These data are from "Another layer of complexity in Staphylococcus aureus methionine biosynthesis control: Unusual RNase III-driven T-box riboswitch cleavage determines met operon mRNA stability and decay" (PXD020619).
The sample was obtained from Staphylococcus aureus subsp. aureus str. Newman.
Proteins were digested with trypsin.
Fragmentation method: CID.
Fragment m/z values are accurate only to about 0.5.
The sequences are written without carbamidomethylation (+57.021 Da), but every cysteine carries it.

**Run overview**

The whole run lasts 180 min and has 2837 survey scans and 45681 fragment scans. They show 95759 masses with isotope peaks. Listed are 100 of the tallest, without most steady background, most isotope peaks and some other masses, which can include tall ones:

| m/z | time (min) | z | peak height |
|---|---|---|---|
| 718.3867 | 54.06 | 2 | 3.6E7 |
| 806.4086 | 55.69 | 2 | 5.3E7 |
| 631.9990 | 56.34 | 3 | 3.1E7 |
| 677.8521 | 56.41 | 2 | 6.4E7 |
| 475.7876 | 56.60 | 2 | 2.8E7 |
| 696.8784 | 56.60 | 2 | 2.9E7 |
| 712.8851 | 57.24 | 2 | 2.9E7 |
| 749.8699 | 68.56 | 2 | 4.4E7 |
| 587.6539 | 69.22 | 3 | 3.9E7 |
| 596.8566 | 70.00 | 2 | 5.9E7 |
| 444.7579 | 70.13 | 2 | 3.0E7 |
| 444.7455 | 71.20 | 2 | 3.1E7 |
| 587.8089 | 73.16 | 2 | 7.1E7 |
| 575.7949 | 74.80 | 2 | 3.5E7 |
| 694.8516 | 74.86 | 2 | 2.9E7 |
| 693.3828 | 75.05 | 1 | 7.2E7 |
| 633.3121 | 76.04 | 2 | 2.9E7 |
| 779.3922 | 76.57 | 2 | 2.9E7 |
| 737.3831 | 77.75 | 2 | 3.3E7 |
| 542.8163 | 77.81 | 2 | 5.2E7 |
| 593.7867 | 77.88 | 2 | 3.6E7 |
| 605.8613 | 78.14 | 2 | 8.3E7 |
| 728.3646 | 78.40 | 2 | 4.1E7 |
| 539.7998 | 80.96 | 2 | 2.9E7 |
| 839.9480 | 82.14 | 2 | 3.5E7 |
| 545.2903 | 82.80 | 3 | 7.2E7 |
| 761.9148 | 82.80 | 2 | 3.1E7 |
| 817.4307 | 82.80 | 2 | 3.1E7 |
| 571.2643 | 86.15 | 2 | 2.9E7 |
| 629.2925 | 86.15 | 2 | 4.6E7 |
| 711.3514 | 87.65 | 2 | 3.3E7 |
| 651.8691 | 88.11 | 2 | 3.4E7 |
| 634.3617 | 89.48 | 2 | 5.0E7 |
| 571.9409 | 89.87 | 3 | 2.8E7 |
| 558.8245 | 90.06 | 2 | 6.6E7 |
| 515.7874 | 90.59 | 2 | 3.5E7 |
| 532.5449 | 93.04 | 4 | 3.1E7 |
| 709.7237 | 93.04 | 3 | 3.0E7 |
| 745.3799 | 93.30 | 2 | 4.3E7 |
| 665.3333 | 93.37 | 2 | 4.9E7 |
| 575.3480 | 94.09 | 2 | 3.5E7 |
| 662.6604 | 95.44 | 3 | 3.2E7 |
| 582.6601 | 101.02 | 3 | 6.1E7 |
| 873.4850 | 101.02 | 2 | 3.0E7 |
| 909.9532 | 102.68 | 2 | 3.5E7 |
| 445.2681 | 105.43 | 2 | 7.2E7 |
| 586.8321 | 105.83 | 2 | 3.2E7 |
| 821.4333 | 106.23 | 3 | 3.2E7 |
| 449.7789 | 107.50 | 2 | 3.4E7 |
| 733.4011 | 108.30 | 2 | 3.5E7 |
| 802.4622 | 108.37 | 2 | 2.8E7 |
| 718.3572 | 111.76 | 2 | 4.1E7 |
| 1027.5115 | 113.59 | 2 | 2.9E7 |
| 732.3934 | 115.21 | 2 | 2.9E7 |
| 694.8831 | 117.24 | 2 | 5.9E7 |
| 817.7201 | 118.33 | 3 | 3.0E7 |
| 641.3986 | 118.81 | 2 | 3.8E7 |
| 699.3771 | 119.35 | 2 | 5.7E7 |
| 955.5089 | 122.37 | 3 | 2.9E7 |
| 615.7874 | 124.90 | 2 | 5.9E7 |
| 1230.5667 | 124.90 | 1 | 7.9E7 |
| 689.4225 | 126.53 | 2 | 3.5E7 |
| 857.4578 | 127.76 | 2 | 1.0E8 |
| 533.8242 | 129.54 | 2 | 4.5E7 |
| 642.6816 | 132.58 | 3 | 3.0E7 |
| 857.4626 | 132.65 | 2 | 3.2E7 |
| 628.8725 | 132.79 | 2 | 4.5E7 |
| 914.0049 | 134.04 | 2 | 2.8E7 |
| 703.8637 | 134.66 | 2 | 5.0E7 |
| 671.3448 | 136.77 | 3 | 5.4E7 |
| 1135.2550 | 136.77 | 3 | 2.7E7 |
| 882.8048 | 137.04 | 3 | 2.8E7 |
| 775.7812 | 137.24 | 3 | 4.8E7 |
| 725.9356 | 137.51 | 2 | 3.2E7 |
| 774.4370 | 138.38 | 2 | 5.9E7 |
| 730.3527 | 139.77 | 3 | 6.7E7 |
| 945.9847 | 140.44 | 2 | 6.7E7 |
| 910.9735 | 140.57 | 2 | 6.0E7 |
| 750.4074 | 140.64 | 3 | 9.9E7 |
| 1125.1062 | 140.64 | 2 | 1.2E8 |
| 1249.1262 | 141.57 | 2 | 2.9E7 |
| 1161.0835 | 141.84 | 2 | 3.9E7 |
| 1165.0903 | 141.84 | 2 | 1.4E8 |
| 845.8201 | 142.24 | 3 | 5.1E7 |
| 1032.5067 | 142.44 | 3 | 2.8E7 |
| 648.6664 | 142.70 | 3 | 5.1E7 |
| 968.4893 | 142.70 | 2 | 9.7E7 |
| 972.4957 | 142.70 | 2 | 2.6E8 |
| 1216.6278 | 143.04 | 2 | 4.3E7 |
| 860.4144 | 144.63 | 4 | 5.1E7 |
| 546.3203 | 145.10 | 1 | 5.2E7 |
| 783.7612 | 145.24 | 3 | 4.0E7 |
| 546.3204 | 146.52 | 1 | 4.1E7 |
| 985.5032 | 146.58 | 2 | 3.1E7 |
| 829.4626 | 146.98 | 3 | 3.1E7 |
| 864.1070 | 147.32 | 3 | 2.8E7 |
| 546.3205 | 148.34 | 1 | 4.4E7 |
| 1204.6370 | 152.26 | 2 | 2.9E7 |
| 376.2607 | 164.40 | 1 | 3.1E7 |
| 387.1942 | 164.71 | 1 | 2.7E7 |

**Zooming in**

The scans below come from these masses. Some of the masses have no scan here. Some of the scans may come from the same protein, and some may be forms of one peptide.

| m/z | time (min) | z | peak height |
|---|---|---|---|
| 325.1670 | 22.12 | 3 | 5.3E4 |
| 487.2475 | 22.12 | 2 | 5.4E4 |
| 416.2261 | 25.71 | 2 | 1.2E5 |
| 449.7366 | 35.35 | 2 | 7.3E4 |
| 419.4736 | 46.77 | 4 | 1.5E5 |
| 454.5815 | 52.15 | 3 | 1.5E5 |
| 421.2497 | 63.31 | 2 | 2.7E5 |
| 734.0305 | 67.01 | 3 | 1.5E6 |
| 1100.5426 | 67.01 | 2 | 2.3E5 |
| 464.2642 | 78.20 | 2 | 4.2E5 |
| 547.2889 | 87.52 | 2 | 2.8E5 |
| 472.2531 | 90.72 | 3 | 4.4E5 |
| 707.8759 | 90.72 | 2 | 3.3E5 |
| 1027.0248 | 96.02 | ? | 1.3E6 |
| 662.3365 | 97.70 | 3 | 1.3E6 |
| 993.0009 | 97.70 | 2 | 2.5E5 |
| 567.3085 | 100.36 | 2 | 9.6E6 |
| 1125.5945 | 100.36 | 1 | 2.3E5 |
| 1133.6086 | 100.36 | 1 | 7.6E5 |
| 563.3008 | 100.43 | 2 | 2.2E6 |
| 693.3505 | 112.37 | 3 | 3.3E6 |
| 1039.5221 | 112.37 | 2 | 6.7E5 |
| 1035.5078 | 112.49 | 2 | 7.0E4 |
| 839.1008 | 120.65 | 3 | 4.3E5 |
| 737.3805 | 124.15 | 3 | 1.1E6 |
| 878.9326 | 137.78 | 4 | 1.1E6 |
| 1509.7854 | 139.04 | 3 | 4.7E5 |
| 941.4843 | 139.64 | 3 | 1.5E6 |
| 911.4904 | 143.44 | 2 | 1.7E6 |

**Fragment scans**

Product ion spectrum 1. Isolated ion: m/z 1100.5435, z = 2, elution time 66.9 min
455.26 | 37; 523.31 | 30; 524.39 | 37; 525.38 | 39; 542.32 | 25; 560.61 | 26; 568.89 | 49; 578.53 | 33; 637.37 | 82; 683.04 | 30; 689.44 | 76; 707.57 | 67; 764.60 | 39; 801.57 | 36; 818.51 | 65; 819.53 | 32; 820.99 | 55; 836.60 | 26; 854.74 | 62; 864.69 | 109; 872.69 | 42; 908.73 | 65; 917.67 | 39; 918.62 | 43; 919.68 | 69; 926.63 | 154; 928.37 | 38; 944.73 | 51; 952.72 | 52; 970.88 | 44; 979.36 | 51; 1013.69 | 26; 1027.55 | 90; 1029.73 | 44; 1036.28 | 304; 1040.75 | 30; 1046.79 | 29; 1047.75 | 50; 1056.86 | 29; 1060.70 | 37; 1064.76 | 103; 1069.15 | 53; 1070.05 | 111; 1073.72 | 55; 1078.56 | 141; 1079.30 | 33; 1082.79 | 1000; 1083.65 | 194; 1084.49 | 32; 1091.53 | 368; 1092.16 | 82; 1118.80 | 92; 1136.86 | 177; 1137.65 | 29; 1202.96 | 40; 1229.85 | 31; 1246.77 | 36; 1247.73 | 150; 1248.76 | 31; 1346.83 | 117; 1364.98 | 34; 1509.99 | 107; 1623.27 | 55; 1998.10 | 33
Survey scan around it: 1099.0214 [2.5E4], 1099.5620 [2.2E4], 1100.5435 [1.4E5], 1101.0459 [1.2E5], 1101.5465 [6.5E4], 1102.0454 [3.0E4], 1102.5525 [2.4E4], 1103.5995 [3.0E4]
Marked peaks: 455.26 is b4-18; 542.32 is b5-18; 578.53 is y4; 707.57 is y5; 764.60 is y12^2; 864.69 is y14^2; 917.67 is b8-18; 918.62 is b8-17; 979.36 is y16^2; 1036.28 is y17^2; 1046.79 is b9-18; 1064.76 is b9; 1091.53 is p-18^2; 1118.80 is y9-18 or b10-17; 1136.86 is y9; 1246.77 is b11-17; 1247.73 is y10-18; 1346.83 is b12-18 or y11-18; 1509.99 is y12-18; 1998.10 is b17-18
Candidate: ENTQSLYVEAQTEEQVR[+10.0083]R[+10.0083] (99%)
From: DNA-directed RNA polymerase subunit epsilon (rpoY, Q931U1)

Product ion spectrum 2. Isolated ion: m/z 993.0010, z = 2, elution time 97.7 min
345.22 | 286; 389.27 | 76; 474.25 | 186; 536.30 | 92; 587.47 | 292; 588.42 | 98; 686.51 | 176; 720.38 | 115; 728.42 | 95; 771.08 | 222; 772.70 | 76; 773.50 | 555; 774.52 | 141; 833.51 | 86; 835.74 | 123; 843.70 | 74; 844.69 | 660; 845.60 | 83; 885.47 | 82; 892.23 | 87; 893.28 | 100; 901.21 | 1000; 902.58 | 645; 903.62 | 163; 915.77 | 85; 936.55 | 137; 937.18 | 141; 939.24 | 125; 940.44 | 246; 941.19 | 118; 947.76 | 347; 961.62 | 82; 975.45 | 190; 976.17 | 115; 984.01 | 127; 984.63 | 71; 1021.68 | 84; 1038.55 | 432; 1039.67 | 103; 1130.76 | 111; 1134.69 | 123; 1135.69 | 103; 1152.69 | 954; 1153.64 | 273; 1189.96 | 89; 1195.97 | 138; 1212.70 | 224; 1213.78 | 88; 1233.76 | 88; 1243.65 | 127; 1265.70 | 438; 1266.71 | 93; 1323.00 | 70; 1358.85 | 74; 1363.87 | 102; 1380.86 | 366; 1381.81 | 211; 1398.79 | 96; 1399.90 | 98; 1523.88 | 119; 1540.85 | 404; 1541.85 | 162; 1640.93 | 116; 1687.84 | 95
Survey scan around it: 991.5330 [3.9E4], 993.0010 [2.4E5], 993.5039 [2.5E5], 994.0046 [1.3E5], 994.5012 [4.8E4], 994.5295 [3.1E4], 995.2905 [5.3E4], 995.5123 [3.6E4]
Marked peaks: 345.22 is y2; 474.25 is y3; 587.47 is y4 or b5-18; 686.51 is y5; 720.38 is b6; 771.08 is y12^2; 773.50 is y6; 774.52 is y6+i; 833.51 is b7; 844.69 is y13^2; 885.47 is y7-17; 892.23 is y14-18^2 or b15-18^2; 901.21 is y14^2 or b15^2; 902.58 is y7; 903.62 is y7+i; 936.55 is y15^2; 947.76 is b8; 984.01 is p-18^2; 1021.68 is y8-17; 1038.55 is y8; 1039.67 is y8+i; 1134.69 is y9-18; 1135.69 is y9-18+i; 1152.69 is y9; 1153.64 is y9+i; 1212.70 is b10; 1213.78 is b10+i; 1265.70 is y10; 1266.71 is y10+i; 1363.87 is y11-17; 1380.86 is y11; 1398.79 is b12; 1399.90 is b12+i; 1523.88 is y12-17; 1540.85 is y12; 1541.85 is y12+i; 1640.93 is b14; 1687.84 is y13
Candidate: IALFCDINK[+8.0142]ESVIECR[+10.0083] (99%)
From: CTP synthase (pyrG, A6QIX1)

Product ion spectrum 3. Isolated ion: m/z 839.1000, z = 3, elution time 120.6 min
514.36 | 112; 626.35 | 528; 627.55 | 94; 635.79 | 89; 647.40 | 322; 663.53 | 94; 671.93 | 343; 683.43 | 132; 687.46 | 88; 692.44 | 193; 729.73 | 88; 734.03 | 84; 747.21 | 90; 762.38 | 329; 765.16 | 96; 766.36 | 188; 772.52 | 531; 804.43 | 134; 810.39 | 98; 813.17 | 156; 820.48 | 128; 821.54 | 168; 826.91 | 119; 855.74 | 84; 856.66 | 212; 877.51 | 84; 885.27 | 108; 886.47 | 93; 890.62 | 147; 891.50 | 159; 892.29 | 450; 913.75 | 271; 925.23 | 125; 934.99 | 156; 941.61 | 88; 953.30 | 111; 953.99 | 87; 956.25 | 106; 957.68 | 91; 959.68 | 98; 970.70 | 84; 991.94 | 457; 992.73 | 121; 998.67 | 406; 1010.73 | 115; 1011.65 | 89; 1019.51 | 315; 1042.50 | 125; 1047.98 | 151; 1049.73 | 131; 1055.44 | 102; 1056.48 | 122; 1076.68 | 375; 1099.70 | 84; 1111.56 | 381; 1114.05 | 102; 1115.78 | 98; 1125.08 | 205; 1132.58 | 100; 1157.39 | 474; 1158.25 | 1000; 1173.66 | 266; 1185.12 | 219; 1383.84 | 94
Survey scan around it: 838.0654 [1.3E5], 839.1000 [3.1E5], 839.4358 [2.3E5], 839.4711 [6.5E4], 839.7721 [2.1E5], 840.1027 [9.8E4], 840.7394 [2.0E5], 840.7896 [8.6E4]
Marked peaks: 635.79 is b11^2; 647.40 is y5 or b6; 671.93 is y11^2; 683.43 is b12-18^2; 692.44 is b12^2; 762.38 is y6; 772.52 is y19^3; 804.43 is b14-18^2; 810.39 is b7; 877.51 is b15^2; 934.99 is y15^2 or b16^2; 1019.51 is y8; 1111.56 is b19^2; 1132.58 is y9; 1158.25 is y19^2; 1173.66 is b10; 1185.12 is b20^2; 1383.84 is b12
Candidate: ISVPIHYDTFPLIEQDPQQFK (99%)
From: UPF0173 metal-dependent hydrolase NWMN_1601 (NWMN_1601, A6QHP1)

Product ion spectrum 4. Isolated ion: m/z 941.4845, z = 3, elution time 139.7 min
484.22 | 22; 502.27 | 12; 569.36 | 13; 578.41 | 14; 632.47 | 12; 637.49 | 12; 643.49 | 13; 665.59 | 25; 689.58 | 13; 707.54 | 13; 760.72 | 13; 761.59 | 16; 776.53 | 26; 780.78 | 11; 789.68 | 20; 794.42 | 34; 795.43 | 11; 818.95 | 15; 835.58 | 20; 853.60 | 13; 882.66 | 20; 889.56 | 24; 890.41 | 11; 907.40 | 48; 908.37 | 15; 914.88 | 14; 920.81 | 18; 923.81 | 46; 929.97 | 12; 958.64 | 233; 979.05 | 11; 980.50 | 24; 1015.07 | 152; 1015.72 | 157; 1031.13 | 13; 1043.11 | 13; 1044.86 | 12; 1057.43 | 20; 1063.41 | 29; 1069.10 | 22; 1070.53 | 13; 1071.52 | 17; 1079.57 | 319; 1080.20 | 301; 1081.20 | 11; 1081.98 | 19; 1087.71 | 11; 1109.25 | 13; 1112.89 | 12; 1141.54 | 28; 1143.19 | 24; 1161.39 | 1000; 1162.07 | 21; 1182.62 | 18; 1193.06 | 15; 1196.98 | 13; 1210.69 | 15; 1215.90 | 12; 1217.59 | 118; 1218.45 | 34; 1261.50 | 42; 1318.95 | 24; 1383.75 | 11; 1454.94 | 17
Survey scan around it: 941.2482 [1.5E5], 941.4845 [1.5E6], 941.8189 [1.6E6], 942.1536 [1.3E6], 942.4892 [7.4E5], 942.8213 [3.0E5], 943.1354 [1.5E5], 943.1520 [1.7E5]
Marked peaks: 484.22 is b5-18; 665.59 is b6; 776.53 is b7-18; 794.42 is b7; 795.43 is b7+i; 889.56 is b8-18; 890.41 is b8-18+i; 907.40 is b8; 908.37 is b8+i; 958.64 is y16^2; 1015.07 is y17^2; 1079.57 is y18^2; 1161.39 is y19^2; 1217.59 is y20^2 or a11; 1261.50 is y21^2; 1318.95 is y22^2
Candidate: DADSLYEIPLQLSQQNMDDIVIK[+8.0142]R[+10.0083] (90%)
From: CTP synthase (pyrG, A6QIX1)

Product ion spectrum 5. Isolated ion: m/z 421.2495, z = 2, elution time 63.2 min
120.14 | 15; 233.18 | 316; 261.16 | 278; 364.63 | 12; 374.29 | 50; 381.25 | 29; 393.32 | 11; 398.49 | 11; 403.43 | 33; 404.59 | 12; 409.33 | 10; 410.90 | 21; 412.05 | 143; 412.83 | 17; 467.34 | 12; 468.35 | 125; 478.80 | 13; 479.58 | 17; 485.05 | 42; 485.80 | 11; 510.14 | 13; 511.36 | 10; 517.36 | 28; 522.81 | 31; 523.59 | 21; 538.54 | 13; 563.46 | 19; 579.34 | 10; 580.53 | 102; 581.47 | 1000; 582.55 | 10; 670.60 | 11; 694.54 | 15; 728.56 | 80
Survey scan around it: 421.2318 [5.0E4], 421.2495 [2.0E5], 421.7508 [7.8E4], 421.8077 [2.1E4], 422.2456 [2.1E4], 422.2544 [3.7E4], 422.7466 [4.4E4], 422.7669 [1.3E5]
Marked peaks: 233.18 is a2; 261.16 is b2; 374.29 is b3; 381.25 is y3; 412.05 is p-18^2; 468.35 is y4; 581.47 is y5; 582.55 is y5+i; 728.56 is y6
Candidate: LFLSPEK[+8.0142] (98%)
From: Queuine tRNA-ribosyltransferase (tgt, A6QHI1)

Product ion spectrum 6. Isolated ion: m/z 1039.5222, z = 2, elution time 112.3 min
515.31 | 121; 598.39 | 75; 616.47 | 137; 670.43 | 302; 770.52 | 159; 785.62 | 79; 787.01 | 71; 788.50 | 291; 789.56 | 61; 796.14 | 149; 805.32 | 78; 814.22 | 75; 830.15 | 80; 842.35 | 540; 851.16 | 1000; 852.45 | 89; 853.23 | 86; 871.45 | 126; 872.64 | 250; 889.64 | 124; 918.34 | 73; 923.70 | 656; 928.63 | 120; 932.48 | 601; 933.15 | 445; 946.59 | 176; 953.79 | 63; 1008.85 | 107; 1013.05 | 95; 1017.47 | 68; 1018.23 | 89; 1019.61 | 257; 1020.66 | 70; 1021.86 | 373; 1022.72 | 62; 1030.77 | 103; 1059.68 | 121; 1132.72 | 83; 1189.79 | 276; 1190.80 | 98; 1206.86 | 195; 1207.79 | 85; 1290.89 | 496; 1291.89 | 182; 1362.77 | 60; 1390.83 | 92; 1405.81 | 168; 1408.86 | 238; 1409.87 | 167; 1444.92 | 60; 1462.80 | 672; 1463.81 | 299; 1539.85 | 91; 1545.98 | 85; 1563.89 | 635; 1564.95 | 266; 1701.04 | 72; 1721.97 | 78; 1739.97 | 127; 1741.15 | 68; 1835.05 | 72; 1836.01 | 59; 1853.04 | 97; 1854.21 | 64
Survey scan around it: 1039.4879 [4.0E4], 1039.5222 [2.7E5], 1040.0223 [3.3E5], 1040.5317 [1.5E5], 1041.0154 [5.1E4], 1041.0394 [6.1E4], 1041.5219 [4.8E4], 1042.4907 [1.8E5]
Marked peaks: 515.31 is b4; 598.39 is b5-18; 616.47 is b5; 670.43 is y6; 770.52 is b7-18; 785.62 is y7; 788.50 is b7; 789.56 is b7+i; 814.22 is b15^2; 851.16 is y16^2; 871.45 is b8-18; 872.64 is y8; 889.64 is b8; 923.70 is y17-18^2; 928.63 is b9-18; 932.48 is y17^2; 946.59 is b9; 1019.61 is y9; 1020.66 is y9+i; 1030.77 is p-18^2; 1059.68 is b10; 1132.72 is y10; 1189.79 is y11; 1190.80 is y11+i; 1206.86 is b11; 1207.79 is b11+i; 1290.89 is y12; 1291.89 is y12+i; 1390.83 is b13-18; 1405.81 is y13; 1408.86 is b13; 1409.87 is b13+i; 1444.92 is y14-18; 1462.80 is y14; 1463.81 is y14+i; 1539.85 is b14; 1545.98 is y15-18; 1563.89 is y15; 1564.95 is y15+i; 1701.04 is y16; 1721.97 is b16-18; 1739.97 is b16; 1741.15 is b16+i; 1835.05 is b17-18; 1853.04 is b17; 1854.21 is b17+i
Candidate: TIYHTGDTGLFSDMSLIAK[+8.0142] (99%)
From: UPF0173 metal-dependent hydrolase NWMN_1601 (NWMN_1601, A6QHP1)

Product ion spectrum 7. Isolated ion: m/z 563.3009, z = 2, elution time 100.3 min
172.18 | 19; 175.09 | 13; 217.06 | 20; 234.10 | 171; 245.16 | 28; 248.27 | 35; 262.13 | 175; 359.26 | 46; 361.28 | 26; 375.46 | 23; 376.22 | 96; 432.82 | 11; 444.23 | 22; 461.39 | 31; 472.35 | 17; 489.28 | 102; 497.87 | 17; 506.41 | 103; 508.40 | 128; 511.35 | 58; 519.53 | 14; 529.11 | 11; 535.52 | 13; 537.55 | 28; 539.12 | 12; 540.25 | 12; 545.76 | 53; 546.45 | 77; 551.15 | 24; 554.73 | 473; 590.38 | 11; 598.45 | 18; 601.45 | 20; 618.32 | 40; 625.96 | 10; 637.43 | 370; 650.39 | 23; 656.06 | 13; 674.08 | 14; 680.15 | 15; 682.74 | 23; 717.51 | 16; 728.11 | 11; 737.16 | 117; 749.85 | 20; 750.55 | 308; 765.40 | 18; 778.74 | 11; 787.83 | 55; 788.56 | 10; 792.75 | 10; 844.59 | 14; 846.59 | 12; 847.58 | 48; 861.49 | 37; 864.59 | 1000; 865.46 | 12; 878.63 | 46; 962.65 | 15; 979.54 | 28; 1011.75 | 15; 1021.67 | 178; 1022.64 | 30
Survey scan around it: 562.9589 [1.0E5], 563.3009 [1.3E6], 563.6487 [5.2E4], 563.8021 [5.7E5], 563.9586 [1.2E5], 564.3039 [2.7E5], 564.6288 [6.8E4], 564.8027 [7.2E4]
Marked peaks: 234.10 is a2; 245.16 is b2-17; 248.27 is y2; 262.13 is b2; 359.26 is b3-17; 361.28 is y3; 376.22 is b3; 461.39 is a4; 489.28 is b4; 506.41 is y8^2; 508.40 is y4; 554.73 is p-18^2; 601.45 is b5-17; 618.32 is b5; 637.43 is y5; 750.55 is y6; 847.58 is y7-17; 861.49 is b7-17; 864.59 is y7; 865.46 is y7+i; 878.63 is b7; 979.54 is b8
Candidate: NFNIEFITK (99%)
From: DNA-directed RNA polymerase subunit epsilon (rpoY, Q931U1)

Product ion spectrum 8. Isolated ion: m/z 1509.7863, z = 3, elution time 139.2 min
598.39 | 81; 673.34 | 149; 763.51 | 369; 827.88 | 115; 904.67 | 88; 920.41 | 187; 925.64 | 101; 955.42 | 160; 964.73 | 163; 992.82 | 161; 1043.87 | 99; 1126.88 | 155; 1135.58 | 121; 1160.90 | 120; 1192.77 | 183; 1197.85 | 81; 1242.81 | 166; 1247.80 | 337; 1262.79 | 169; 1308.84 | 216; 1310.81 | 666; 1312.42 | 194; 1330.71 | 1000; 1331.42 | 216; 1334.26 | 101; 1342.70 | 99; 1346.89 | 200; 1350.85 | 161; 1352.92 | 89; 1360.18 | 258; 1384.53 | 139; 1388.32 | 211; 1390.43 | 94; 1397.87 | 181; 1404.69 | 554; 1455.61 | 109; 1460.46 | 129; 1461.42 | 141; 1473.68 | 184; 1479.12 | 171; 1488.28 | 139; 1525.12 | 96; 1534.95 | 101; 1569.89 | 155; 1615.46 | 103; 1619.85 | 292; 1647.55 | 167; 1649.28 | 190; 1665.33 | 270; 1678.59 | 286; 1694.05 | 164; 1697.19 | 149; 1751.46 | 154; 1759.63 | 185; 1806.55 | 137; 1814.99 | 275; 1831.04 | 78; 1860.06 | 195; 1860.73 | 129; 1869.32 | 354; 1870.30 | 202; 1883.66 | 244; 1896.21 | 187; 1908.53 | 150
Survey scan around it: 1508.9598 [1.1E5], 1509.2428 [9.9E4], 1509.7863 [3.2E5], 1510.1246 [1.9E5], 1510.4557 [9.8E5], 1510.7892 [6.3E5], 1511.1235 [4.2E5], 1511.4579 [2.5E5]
Marked peaks: 763.51 is y7; 925.64 is b8 or y25^3; 1310.81 is b22^2; 1352.92 is y12; 1751.46 is y31^2; 1814.99 is b32^2
Candidate: ISVPIHYDTFPLIEQDPQQFK[+8.0142]DAVNVGDVQILK[+8.0142]PGESVQF (45%); alternatively none of these (55%)
From: UPF0173 metal-dependent hydrolase NWMN_1601 (NWMN_1601, A6QHP1), if the peptide is right

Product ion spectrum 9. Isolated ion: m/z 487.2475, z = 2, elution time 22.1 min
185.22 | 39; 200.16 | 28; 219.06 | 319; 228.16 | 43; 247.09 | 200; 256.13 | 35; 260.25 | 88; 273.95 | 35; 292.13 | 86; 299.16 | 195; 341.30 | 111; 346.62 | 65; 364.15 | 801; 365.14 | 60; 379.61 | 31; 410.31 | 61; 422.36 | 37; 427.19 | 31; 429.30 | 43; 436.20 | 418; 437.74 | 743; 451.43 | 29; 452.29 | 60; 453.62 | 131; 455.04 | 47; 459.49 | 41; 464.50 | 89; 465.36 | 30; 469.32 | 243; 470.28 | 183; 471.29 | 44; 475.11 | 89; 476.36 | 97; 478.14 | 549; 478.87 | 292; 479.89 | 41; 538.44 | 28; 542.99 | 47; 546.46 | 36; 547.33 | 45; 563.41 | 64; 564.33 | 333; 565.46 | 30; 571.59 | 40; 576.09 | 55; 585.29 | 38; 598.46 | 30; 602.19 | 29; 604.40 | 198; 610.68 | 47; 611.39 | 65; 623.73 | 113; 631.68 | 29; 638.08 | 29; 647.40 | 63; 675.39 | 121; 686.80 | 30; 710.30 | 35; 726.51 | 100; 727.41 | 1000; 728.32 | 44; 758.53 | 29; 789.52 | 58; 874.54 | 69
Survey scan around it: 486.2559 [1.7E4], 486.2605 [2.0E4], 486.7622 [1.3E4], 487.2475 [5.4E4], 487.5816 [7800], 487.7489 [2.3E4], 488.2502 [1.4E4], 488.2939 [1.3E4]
Marked peaks: 185.22 is y1; 219.06 is a2; 247.09 is b2; 299.16 is y2; 364.15 is y5^2; 410.31 is b3; 436.20 is y3; 437.74 is y6^2; 478.14 is p-18^2; 538.44 is b4; 547.33 is y4-17; 564.33 is y4; 565.46 is y4+i; 647.40 is a5; 675.39 is b5; 727.41 is y5; 728.32 is y5+i; 789.52 is b6; 874.54 is y6
Candidate: VFYQHNR[+10.0083] (99%)
From: DNA-directed RNA polymerase subunit epsilon (rpoY, Q931U1)

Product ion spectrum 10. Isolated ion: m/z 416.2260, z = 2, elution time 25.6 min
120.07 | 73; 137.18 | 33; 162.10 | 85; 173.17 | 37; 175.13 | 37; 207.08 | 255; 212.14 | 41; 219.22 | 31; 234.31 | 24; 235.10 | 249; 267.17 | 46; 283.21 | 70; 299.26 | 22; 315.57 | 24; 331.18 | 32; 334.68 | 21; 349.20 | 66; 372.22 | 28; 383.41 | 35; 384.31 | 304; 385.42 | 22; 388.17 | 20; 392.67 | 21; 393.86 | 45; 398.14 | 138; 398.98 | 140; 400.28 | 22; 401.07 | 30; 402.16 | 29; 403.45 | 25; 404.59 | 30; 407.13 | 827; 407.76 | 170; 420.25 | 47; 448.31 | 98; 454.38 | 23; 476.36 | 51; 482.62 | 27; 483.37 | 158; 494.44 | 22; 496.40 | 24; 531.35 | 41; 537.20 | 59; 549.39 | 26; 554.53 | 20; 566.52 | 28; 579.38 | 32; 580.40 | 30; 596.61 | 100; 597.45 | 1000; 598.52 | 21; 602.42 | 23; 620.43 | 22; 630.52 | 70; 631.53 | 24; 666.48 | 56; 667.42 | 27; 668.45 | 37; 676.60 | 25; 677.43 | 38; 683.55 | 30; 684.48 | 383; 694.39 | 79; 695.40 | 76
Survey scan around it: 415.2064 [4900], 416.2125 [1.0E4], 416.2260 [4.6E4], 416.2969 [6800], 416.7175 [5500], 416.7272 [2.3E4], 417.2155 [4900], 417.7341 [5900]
Marked peaks: 137.18 is y1-18; 207.08 is a2; 212.14 is y2; 235.10 is b2; 283.21 is y3; 331.18 is b3-18; 349.20 is b3; 384.31 is y4; 385.42 is y4+i; 407.13 is p-18^2; 448.31 is b4; 483.37 is y5; 531.35 is b5-18; 549.39 is b5; 579.38 is y6-18; 597.45 is y6; 598.52 is y6+i; 602.42 is b6-18; 620.43 is b6; 666.48 is y7-18; 677.43 is b7; 684.48 is y7
Candidate: FSNVTAGK[+8.0142] (99%)
From: CTP synthase (pyrG, A6QIX1)

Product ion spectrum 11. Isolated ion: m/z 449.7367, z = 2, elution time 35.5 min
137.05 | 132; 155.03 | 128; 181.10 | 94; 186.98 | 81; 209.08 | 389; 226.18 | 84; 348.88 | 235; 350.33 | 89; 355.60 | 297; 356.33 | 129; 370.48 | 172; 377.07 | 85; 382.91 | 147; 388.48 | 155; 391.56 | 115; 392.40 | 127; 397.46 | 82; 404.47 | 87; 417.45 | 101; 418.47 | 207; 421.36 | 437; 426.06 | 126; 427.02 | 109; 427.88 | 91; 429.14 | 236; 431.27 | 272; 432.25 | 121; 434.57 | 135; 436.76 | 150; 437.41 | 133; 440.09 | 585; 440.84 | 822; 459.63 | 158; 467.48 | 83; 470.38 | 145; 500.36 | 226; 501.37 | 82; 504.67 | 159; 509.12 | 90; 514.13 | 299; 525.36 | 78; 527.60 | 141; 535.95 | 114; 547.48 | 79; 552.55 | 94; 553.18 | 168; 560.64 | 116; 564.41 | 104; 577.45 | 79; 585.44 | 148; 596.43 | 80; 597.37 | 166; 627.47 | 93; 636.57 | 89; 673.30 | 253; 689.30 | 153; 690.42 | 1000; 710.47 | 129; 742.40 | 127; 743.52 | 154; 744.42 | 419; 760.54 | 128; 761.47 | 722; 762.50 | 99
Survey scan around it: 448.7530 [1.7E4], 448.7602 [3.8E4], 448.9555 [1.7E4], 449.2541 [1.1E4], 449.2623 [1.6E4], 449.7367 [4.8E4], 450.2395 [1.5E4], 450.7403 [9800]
Marked peaks: 155.03 is y1; 181.10 is a2; 209.08 is b2; 226.18 is y2; 429.14 is b4; 440.84 is p-18^2; 470.38 is y4; 673.30 is b6; 690.42 is y6; 744.42 is b7; 761.47 is y7; 762.50 is y7+i
Candidate: HAGYPFAK[+8.0142] (98%)
From: CTP synthase (pyrG, A6QIX1)

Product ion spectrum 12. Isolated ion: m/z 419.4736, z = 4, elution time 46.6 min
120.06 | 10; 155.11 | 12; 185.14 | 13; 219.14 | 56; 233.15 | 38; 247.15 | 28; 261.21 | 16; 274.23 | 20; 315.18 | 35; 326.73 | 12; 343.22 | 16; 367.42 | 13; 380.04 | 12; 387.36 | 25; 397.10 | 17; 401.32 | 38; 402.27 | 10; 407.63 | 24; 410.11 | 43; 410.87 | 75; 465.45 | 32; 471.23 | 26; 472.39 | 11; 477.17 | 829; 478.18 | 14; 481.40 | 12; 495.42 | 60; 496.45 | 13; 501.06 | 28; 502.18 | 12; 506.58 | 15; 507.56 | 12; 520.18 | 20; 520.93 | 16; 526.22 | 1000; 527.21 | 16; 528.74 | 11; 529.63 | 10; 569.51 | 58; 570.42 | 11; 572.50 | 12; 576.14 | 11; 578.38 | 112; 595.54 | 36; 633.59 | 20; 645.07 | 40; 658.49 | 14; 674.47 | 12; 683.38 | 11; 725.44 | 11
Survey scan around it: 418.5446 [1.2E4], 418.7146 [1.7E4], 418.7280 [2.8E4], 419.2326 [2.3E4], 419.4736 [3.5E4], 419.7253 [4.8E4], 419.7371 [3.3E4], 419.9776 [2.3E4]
Marked peaks: 219.14 is a2; 247.15 is b2; 387.36 is y3; 410.11 is b3; 477.17 is y11^3; 526.22 is y12^3; 569.51 is y9^2; 595.54 is b9^2; 645.07 is b10^2
Candidate: VFYQHNRDEVIVR (99%)
From: DNA-directed RNA polymerase subunit epsilon (rpoY, Q931U1)

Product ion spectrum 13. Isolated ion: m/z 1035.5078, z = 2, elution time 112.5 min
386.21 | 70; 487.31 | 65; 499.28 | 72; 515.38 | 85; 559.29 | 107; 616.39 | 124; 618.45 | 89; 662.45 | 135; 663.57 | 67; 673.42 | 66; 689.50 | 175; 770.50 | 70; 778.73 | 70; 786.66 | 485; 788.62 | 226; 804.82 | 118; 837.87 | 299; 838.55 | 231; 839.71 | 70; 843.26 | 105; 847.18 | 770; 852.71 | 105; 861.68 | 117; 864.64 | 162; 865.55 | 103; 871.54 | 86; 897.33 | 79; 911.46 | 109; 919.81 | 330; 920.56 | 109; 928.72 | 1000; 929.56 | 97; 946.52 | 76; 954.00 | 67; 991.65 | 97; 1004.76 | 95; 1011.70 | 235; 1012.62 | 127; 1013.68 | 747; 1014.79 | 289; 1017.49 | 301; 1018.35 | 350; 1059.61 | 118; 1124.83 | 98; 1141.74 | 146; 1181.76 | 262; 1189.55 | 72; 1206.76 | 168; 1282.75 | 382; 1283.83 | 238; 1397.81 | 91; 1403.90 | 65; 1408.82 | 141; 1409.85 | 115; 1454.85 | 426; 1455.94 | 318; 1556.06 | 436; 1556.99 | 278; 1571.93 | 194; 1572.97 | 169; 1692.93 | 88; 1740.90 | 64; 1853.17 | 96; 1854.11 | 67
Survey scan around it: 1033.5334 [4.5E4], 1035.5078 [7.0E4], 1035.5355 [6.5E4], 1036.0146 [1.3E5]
Against scan 6, this peptide measures about 8.03 Da lighter. The peaks in common include scan 6's b4, b5, b7, b9, b10, b11, b13 and b17. Shifted by that mass: scan 6's y6 to 662.45, y8 to 864.64, y9 to 1011.70, y10 to 1124.83, y11 to 1181.76.
Marked peaks: 487.31 is a4; 515.38 is b4; 616.39 is b5; 662.45 is y6; 663.57 is y6+i; 673.42 is b6; 770.50 is b7-18; 778.73 is y15^2; 788.62 is b7; 847.18 is y16^2; 861.68 is a8 or b16-18^2; 864.64 is y8; 865.55 is y8+i; 871.54 is b8-18; 919.81 is y17-18^2; 928.72 is y17^2; 946.52 is b9; 1011.70 is y9; 1012.62 is y9+i; 1059.61 is b10; 1124.83 is y10; 1181.76 is y11; 1206.76 is b11; 1282.75 is y12; 1283.83 is y12+i; 1397.81 is y13; 1408.82 is b13; 1409.85 is b13+i; 1454.85 is y14; 1455.94 is y14+i; 1556.06 is y15; 1556.99 is y15+i; 1692.93 is y16; 1853.17 is b17; 1854.11 is b17+i
Candidate: TIYHTGDTGLFSDMSLIAK (90%)
From: UPF0173 metal-dependent hydrolase NWMN_1601 (NWMN_1601, A6QHP1)

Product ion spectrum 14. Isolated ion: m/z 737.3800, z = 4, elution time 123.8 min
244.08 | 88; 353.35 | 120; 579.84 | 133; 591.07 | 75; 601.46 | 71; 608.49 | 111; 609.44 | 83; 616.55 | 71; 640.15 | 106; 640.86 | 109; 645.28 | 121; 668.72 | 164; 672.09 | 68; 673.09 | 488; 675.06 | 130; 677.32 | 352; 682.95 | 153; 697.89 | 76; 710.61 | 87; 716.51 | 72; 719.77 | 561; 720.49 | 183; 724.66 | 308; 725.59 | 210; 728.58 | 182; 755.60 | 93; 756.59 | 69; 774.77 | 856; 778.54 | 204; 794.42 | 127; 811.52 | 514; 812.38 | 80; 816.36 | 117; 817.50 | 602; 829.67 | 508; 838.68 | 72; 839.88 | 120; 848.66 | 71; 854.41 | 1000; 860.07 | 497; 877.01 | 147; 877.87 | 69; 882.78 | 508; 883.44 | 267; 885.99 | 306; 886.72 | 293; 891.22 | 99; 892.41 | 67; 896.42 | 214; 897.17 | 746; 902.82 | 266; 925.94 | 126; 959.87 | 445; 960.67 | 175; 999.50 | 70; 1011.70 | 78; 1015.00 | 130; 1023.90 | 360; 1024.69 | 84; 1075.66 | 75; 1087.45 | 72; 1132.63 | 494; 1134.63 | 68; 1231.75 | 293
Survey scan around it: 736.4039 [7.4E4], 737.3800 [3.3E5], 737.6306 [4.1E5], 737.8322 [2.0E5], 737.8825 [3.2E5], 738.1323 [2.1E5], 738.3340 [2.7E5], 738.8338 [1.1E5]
Marked peaks: 591.07 is y15^3; 601.46 is y10^2; 640.15 is y16^3; 675.06 is y11^2; 682.95 is y17^3; 710.61 is y6; 774.77 is y19^3; 817.50 is y20^3; 829.67 is y14^2; 838.68 is y7; 860.07 is y21^3; 877.01 is y15-18^2; 883.44 is b7-18; 885.99 is y15^2; 902.82 is y22^3; 959.87 is y16^2; 1023.90 is y17^2
Candidate: QIQQQFQQFLATHFPEHQLLAEEK[+8.0142] (99%)
From: Inositol monophosphatase family protein (NWMN_2212, A0A0H3KA34)

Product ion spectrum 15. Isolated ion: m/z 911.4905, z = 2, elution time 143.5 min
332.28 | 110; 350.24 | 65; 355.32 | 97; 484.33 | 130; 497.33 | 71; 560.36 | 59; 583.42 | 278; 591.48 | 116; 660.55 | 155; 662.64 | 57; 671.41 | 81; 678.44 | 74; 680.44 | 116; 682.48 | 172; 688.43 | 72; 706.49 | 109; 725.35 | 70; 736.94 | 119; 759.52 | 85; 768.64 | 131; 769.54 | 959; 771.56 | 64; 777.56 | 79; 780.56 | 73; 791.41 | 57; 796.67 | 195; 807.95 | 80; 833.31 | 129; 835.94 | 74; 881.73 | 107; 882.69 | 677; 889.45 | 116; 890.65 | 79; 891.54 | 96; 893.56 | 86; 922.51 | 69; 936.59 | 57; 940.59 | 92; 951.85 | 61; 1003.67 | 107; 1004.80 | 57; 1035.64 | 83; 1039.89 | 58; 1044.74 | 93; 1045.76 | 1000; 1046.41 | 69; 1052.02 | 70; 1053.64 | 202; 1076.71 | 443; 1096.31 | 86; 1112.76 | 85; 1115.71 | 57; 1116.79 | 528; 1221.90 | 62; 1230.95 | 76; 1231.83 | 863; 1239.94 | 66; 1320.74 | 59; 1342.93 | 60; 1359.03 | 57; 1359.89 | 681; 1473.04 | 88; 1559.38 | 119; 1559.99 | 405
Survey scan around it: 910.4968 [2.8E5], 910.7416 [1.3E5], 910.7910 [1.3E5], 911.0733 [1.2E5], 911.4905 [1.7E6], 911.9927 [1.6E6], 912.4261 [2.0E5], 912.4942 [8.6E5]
Marked peaks: 332.28 is b3-18; 350.24 is b3; 355.32 is y3; 484.33 is y4; 583.42 is y5; 591.48 is b5; 678.44 is a6; 680.44 is y12^2; 682.48 is y6; 688.43 is b6-18; 706.49 is b6; 736.94 is y13^2; 759.52 is b7-18; 769.54 is y7; 771.56 is y14-18^2; 777.56 is b7; 780.56 is y14^2; 882.69 is y8; 922.51 is b8-18; 940.59 is b8; 1035.64 is b9-18; 1045.76 is y9; 1053.64 is b9; 1116.79 is y10; 1221.90 is b11-18; 1231.83 is y11; 1239.94 is b11; 1320.74 is b12-18; 1342.93 is y12-17; 1359.89 is y12; 1473.04 is y13; 1559.99 is y14
Candidate: YVSLQDAYLSVVESLK[+8.0142] (99%)
From: CTP synthase (pyrG, A6QIX1)

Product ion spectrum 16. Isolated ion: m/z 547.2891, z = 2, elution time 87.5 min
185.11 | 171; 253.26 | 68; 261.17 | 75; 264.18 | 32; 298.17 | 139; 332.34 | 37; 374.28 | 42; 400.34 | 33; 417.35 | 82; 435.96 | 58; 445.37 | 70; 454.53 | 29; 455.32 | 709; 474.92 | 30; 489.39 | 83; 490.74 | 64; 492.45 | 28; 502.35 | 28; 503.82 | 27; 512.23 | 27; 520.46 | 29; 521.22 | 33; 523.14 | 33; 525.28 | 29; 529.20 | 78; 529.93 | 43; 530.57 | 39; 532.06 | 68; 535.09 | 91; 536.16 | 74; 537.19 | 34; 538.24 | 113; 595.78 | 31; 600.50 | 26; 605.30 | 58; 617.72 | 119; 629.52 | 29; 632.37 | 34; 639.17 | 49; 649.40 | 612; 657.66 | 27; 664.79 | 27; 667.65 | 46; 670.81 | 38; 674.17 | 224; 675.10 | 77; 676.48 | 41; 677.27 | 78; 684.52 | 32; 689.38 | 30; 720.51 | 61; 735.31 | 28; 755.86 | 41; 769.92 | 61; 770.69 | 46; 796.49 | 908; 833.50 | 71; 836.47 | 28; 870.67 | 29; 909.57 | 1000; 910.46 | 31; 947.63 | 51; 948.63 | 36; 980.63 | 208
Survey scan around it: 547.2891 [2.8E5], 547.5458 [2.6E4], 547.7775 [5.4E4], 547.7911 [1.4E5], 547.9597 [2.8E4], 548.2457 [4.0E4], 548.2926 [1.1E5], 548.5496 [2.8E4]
Compared with scan 2, the neutral mass is about 891.42 Da lighter. Recurring here: scan 2's b6, b7 and b8. Moved by the same mass: that scan's y9 to 261.17 (y2 here), y10 to 374.28 (y3 here), y11 to 489.39 (y4 here), y12 to 649.40 (y5 here), y13 to 796.49 (y6 here).
Marked peaks: 185.11 is b2; 261.17 is y2; 298.17 is b3; 374.28 is y3; 417.35 is a4; 445.37 is b4; 455.32 is y7^2; 489.39 is y4; 538.24 is p-18^2; 632.37 is y5-17; 649.40 is y5; 720.51 is b6; 796.49 is y6; 833.50 is b7; 909.57 is y7; 910.46 is y7+i; 947.63 is b8; 948.63 is b8+i; 980.63 is y8
Candidate: IALFCDINK (99%)
From: CTP synthase (pyrG, A6QIX1)

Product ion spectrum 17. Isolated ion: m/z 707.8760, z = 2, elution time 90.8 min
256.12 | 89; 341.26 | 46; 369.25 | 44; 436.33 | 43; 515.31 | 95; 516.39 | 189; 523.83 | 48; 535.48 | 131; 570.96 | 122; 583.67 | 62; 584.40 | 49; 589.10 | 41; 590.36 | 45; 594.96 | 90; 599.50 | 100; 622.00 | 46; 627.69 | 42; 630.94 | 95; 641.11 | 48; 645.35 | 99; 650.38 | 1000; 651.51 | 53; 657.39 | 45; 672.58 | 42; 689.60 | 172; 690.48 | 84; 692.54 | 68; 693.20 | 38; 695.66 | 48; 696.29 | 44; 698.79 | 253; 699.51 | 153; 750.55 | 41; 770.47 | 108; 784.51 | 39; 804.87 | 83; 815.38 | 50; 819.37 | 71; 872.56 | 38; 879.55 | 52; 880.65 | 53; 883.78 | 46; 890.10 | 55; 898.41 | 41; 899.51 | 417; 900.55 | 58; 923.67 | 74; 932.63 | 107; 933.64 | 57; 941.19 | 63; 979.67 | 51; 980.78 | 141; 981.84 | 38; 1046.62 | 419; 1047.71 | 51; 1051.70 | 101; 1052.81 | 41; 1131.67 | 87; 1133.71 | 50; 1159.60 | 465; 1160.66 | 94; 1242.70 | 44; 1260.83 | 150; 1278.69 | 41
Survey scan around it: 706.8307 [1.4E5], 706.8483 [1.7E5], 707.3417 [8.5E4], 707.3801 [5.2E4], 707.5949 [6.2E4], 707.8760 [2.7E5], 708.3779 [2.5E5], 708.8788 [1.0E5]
Marked peaks: 256.12 is y2; 369.25 is y3; 515.31 is a4; 516.39 is y4; 630.94 is b10^2; 645.35 is y5; 650.38 is y10^2; 657.39 is b5; 698.79 is p-18^2; 770.47 is b6; 872.56 is y7; 899.51 is b7; 900.55 is b7+i; 1046.62 is b8; 1047.71 is b8+i; 1131.67 is a9; 1133.71 is y9; 1159.60 is b9; 1160.66 is b9+i; 1242.70 is b10-18; 1260.83 is b10
Candidate: DR[+10.0083]NFNIEFITK[+8.0142] (99%)
From: DNA-directed RNA polymerase subunit epsilon (rpoY, Q931U1)

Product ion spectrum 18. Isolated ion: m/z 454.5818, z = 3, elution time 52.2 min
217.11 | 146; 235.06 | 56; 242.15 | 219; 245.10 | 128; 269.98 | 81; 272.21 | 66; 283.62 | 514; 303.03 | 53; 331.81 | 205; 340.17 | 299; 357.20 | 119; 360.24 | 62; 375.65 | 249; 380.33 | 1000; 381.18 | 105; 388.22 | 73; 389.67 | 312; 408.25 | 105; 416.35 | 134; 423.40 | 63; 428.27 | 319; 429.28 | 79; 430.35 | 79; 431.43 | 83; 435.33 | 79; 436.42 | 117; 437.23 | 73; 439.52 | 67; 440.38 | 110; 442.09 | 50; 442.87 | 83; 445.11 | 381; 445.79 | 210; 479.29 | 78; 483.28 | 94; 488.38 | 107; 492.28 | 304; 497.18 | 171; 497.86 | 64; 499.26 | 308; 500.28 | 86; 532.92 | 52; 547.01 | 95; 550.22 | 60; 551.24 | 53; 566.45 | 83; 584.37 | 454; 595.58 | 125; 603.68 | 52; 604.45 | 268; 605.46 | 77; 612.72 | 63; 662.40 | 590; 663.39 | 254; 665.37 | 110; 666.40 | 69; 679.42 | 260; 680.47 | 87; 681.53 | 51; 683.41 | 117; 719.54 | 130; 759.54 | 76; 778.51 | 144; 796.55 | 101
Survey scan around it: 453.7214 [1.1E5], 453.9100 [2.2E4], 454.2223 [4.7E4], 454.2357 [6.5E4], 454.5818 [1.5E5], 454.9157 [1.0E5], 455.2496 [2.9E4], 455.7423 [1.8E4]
Marked peaks: 340.17 is b5^2; 389.67 is b6^2; 423.40 is a3; 431.43 is b7-18^2; 440.38 is b7^2; 483.28 is y4; 497.18 is b8^2; 547.01 is b9^2; 566.45 is b4; 584.37 is y5; 595.58 is b10-18^2; 679.42 is b5; 680.47 is b5+i; 683.41 is y6; 778.51 is b6; 796.55 is y7
Candidate: HR[+10.0083]FDLVTNVDK[+8.0142] (99%)
From: Inositol monophosphatase family protein (NWMN_2212, A0A0H3KA34)

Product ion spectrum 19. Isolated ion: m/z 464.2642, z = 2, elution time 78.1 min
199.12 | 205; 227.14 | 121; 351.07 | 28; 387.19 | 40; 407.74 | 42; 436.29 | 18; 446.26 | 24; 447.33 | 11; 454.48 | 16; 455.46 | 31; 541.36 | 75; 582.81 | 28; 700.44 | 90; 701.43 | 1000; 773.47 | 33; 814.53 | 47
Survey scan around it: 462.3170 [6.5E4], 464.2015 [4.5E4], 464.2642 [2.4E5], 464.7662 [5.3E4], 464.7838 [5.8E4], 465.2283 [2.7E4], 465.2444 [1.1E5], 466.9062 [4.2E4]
Marked peaks: 199.12 is a2; 227.14 is b2; 387.19 is b3; 407.74 is y6^2; 436.29 is y3-18; 446.26 is a4; 454.48 is y3; 455.46 is p-18^2; 541.36 is y4; 701.43 is y5; 773.47 is b6; 814.53 is y6
Candidate: LICSWLK[+8.0142] (99%)
From: Inositol monophosphatase family protein (NWMN_2212, A0A0H3KA34)

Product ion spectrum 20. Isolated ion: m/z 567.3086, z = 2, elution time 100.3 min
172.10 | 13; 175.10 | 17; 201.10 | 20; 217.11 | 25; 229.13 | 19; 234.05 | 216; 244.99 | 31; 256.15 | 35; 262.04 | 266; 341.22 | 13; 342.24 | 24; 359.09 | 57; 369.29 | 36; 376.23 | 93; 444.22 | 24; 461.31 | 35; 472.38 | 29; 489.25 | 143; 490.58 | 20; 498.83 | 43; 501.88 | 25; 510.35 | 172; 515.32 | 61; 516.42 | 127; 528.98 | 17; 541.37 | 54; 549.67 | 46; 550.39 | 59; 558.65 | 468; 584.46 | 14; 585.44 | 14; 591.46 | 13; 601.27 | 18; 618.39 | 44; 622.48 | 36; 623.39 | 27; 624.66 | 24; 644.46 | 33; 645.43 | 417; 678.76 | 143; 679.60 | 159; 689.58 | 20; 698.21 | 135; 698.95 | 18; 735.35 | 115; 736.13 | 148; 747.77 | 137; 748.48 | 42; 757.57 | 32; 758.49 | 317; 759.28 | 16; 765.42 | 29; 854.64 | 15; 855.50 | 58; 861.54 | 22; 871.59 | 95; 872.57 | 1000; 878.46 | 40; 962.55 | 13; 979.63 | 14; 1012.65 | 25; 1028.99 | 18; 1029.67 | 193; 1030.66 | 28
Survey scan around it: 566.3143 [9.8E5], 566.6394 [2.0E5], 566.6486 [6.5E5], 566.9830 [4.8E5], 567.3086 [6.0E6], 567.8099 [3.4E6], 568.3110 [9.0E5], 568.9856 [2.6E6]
Against scan 7, the neutral mass is about 8.02 Da heavier. The peaks in common include scan 7's b2, b3, b4, b5 and b7. Shifted by that mass: scan 7's y2 to 256.15, y3 to 369.29, y4 to 516.42, y5 to 645.43, y6 to 758.49.
Marked peaks: 234.05 is a2; 256.15 is y2; 262.04 is b2; 359.09 is b3-17; 369.29 is y3; 376.23 is b3; 461.31 is a4; 472.38 is b4-17; 489.25 is b4; 510.35 is y8^2; 516.42 is y4; 558.65 is p-18^2; 618.39 is b5; 645.43 is y5; 748.48 is b6-17; 758.49 is y6; 765.42 is b6; 855.50 is y7-17; 861.54 is b7-17; 872.57 is y7; 878.46 is b7
Candidate: NFNIEFITK[+8.0142] (99%)
From: DNA-directed RNA polymerase subunit epsilon (rpoY, Q931U1)

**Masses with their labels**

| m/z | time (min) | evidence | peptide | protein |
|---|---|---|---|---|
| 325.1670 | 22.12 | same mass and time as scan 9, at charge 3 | VFYQHNR[+10.0083] | rpoY |
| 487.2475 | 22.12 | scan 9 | VFYQHNR[+10.0083] | rpoY |
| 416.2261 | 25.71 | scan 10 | FSNVTAGK[+8.0142] | pyrG |
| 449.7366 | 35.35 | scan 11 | HAGYPFAK[+8.0142] | pyrG |
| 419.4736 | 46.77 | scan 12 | VFYQHNRDEVIVR | rpoY |
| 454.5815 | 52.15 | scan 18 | HR[+10.0083]FDLVTNVDK[+8.0142] | Inositol monophosphatase family protein (A0A0H3KA34) |
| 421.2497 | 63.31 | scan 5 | LFLSPEK[+8.0142] | tgt |
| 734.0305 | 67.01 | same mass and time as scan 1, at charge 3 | ENTQSLYVEAQTEEQVR[+10.0083]R[+10.0083] | rpoY |
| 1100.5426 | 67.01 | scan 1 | ENTQSLYVEAQTEEQVR[+10.0083]R[+10.0083] | rpoY |
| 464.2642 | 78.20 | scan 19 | LICSWLK[+8.0142] | Inositol monophosphatase family protein (A0A0H3KA34) |
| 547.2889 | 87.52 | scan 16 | IALFCDINK | pyrG |
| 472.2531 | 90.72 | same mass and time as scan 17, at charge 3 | DR[+10.0083]NFNIEFITK[+8.0142] | rpoY |
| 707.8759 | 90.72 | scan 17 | DR[+10.0083]NFNIEFITK[+8.0142] | rpoY |
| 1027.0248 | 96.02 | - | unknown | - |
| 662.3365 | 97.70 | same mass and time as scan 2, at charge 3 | IALFCDINK[+8.0142]ESVIECR[+10.0083] | pyrG |
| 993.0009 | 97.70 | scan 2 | IALFCDINK[+8.0142]ESVIECR[+10.0083] | pyrG |
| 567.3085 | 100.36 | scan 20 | NFNIEFITK[+8.0142] | rpoY |
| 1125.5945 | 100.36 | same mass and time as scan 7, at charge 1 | NFNIEFITK | rpoY |
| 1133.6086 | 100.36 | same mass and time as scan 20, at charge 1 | NFNIEFITK[+8.0142] | rpoY |
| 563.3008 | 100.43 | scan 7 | NFNIEFITK | rpoY |
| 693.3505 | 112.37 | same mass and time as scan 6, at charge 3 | TIYHTGDTGLFSDMSLIAK[+8.0142] | NWMN_1601 |
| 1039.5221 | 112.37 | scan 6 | TIYHTGDTGLFSDMSLIAK[+8.0142] | NWMN_1601 |
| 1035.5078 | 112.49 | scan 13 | TIYHTGDTGLFSDMSLIAK | NWMN_1601 |
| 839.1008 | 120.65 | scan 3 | ISVPIHYDTFPLIEQDPQQFK | NWMN_1601 |
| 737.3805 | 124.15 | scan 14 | QIQQQFQQFLATHFPEHQLLAEEK[+8.0142] | Inositol monophosphatase family protein (A0A0H3KA34) |
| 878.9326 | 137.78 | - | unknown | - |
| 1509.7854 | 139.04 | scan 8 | ISVPIHYDTFPLIEQDPQQFK[+8.0142]DAVNVGDVQILK[+8.0142]PGESVQF (only a guess) | NWMN_1601, if the peptide is right |
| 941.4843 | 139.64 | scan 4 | DADSLYEIPLQLSQQNMDDIVIK[+8.0142]R[+10.0083] | pyrG |
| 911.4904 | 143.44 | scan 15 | YVSLQDAYLSVVESLK[+8.0142] | pyrG |

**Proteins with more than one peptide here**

- Scans 1, 7, 9, 12, 17 and 20: 5 peptides of DNA-directed RNA polymerase subunit epsilon (rpoY, Q931U1). These scans cover residues 6-36 and 40-50 of its 72 residues.
- Scans 2, 4, 10, 11, 15 and 16: 6 peptides of CTP synthase (pyrG, A6QIX1). These scans cover residues 86-93, 225-264 and 300-323 of its 536 residues.
- Scans 3, 6 and 13: 2 peptides of UPF0173 metal-dependent hydrolase NWMN_1601 (NWMN_1601, A6QHP1). These scans cover residues 138-156 and 190-210 of its 229 residues. Scan 8 may belong here too.
- Scans 14, 18 and 19: 3 peptides of Inositol monophosphatase family protein (NWMN_2212, A0A0H3KA34). These scans cover residues 12-18 and 38-72 of its 265 residues.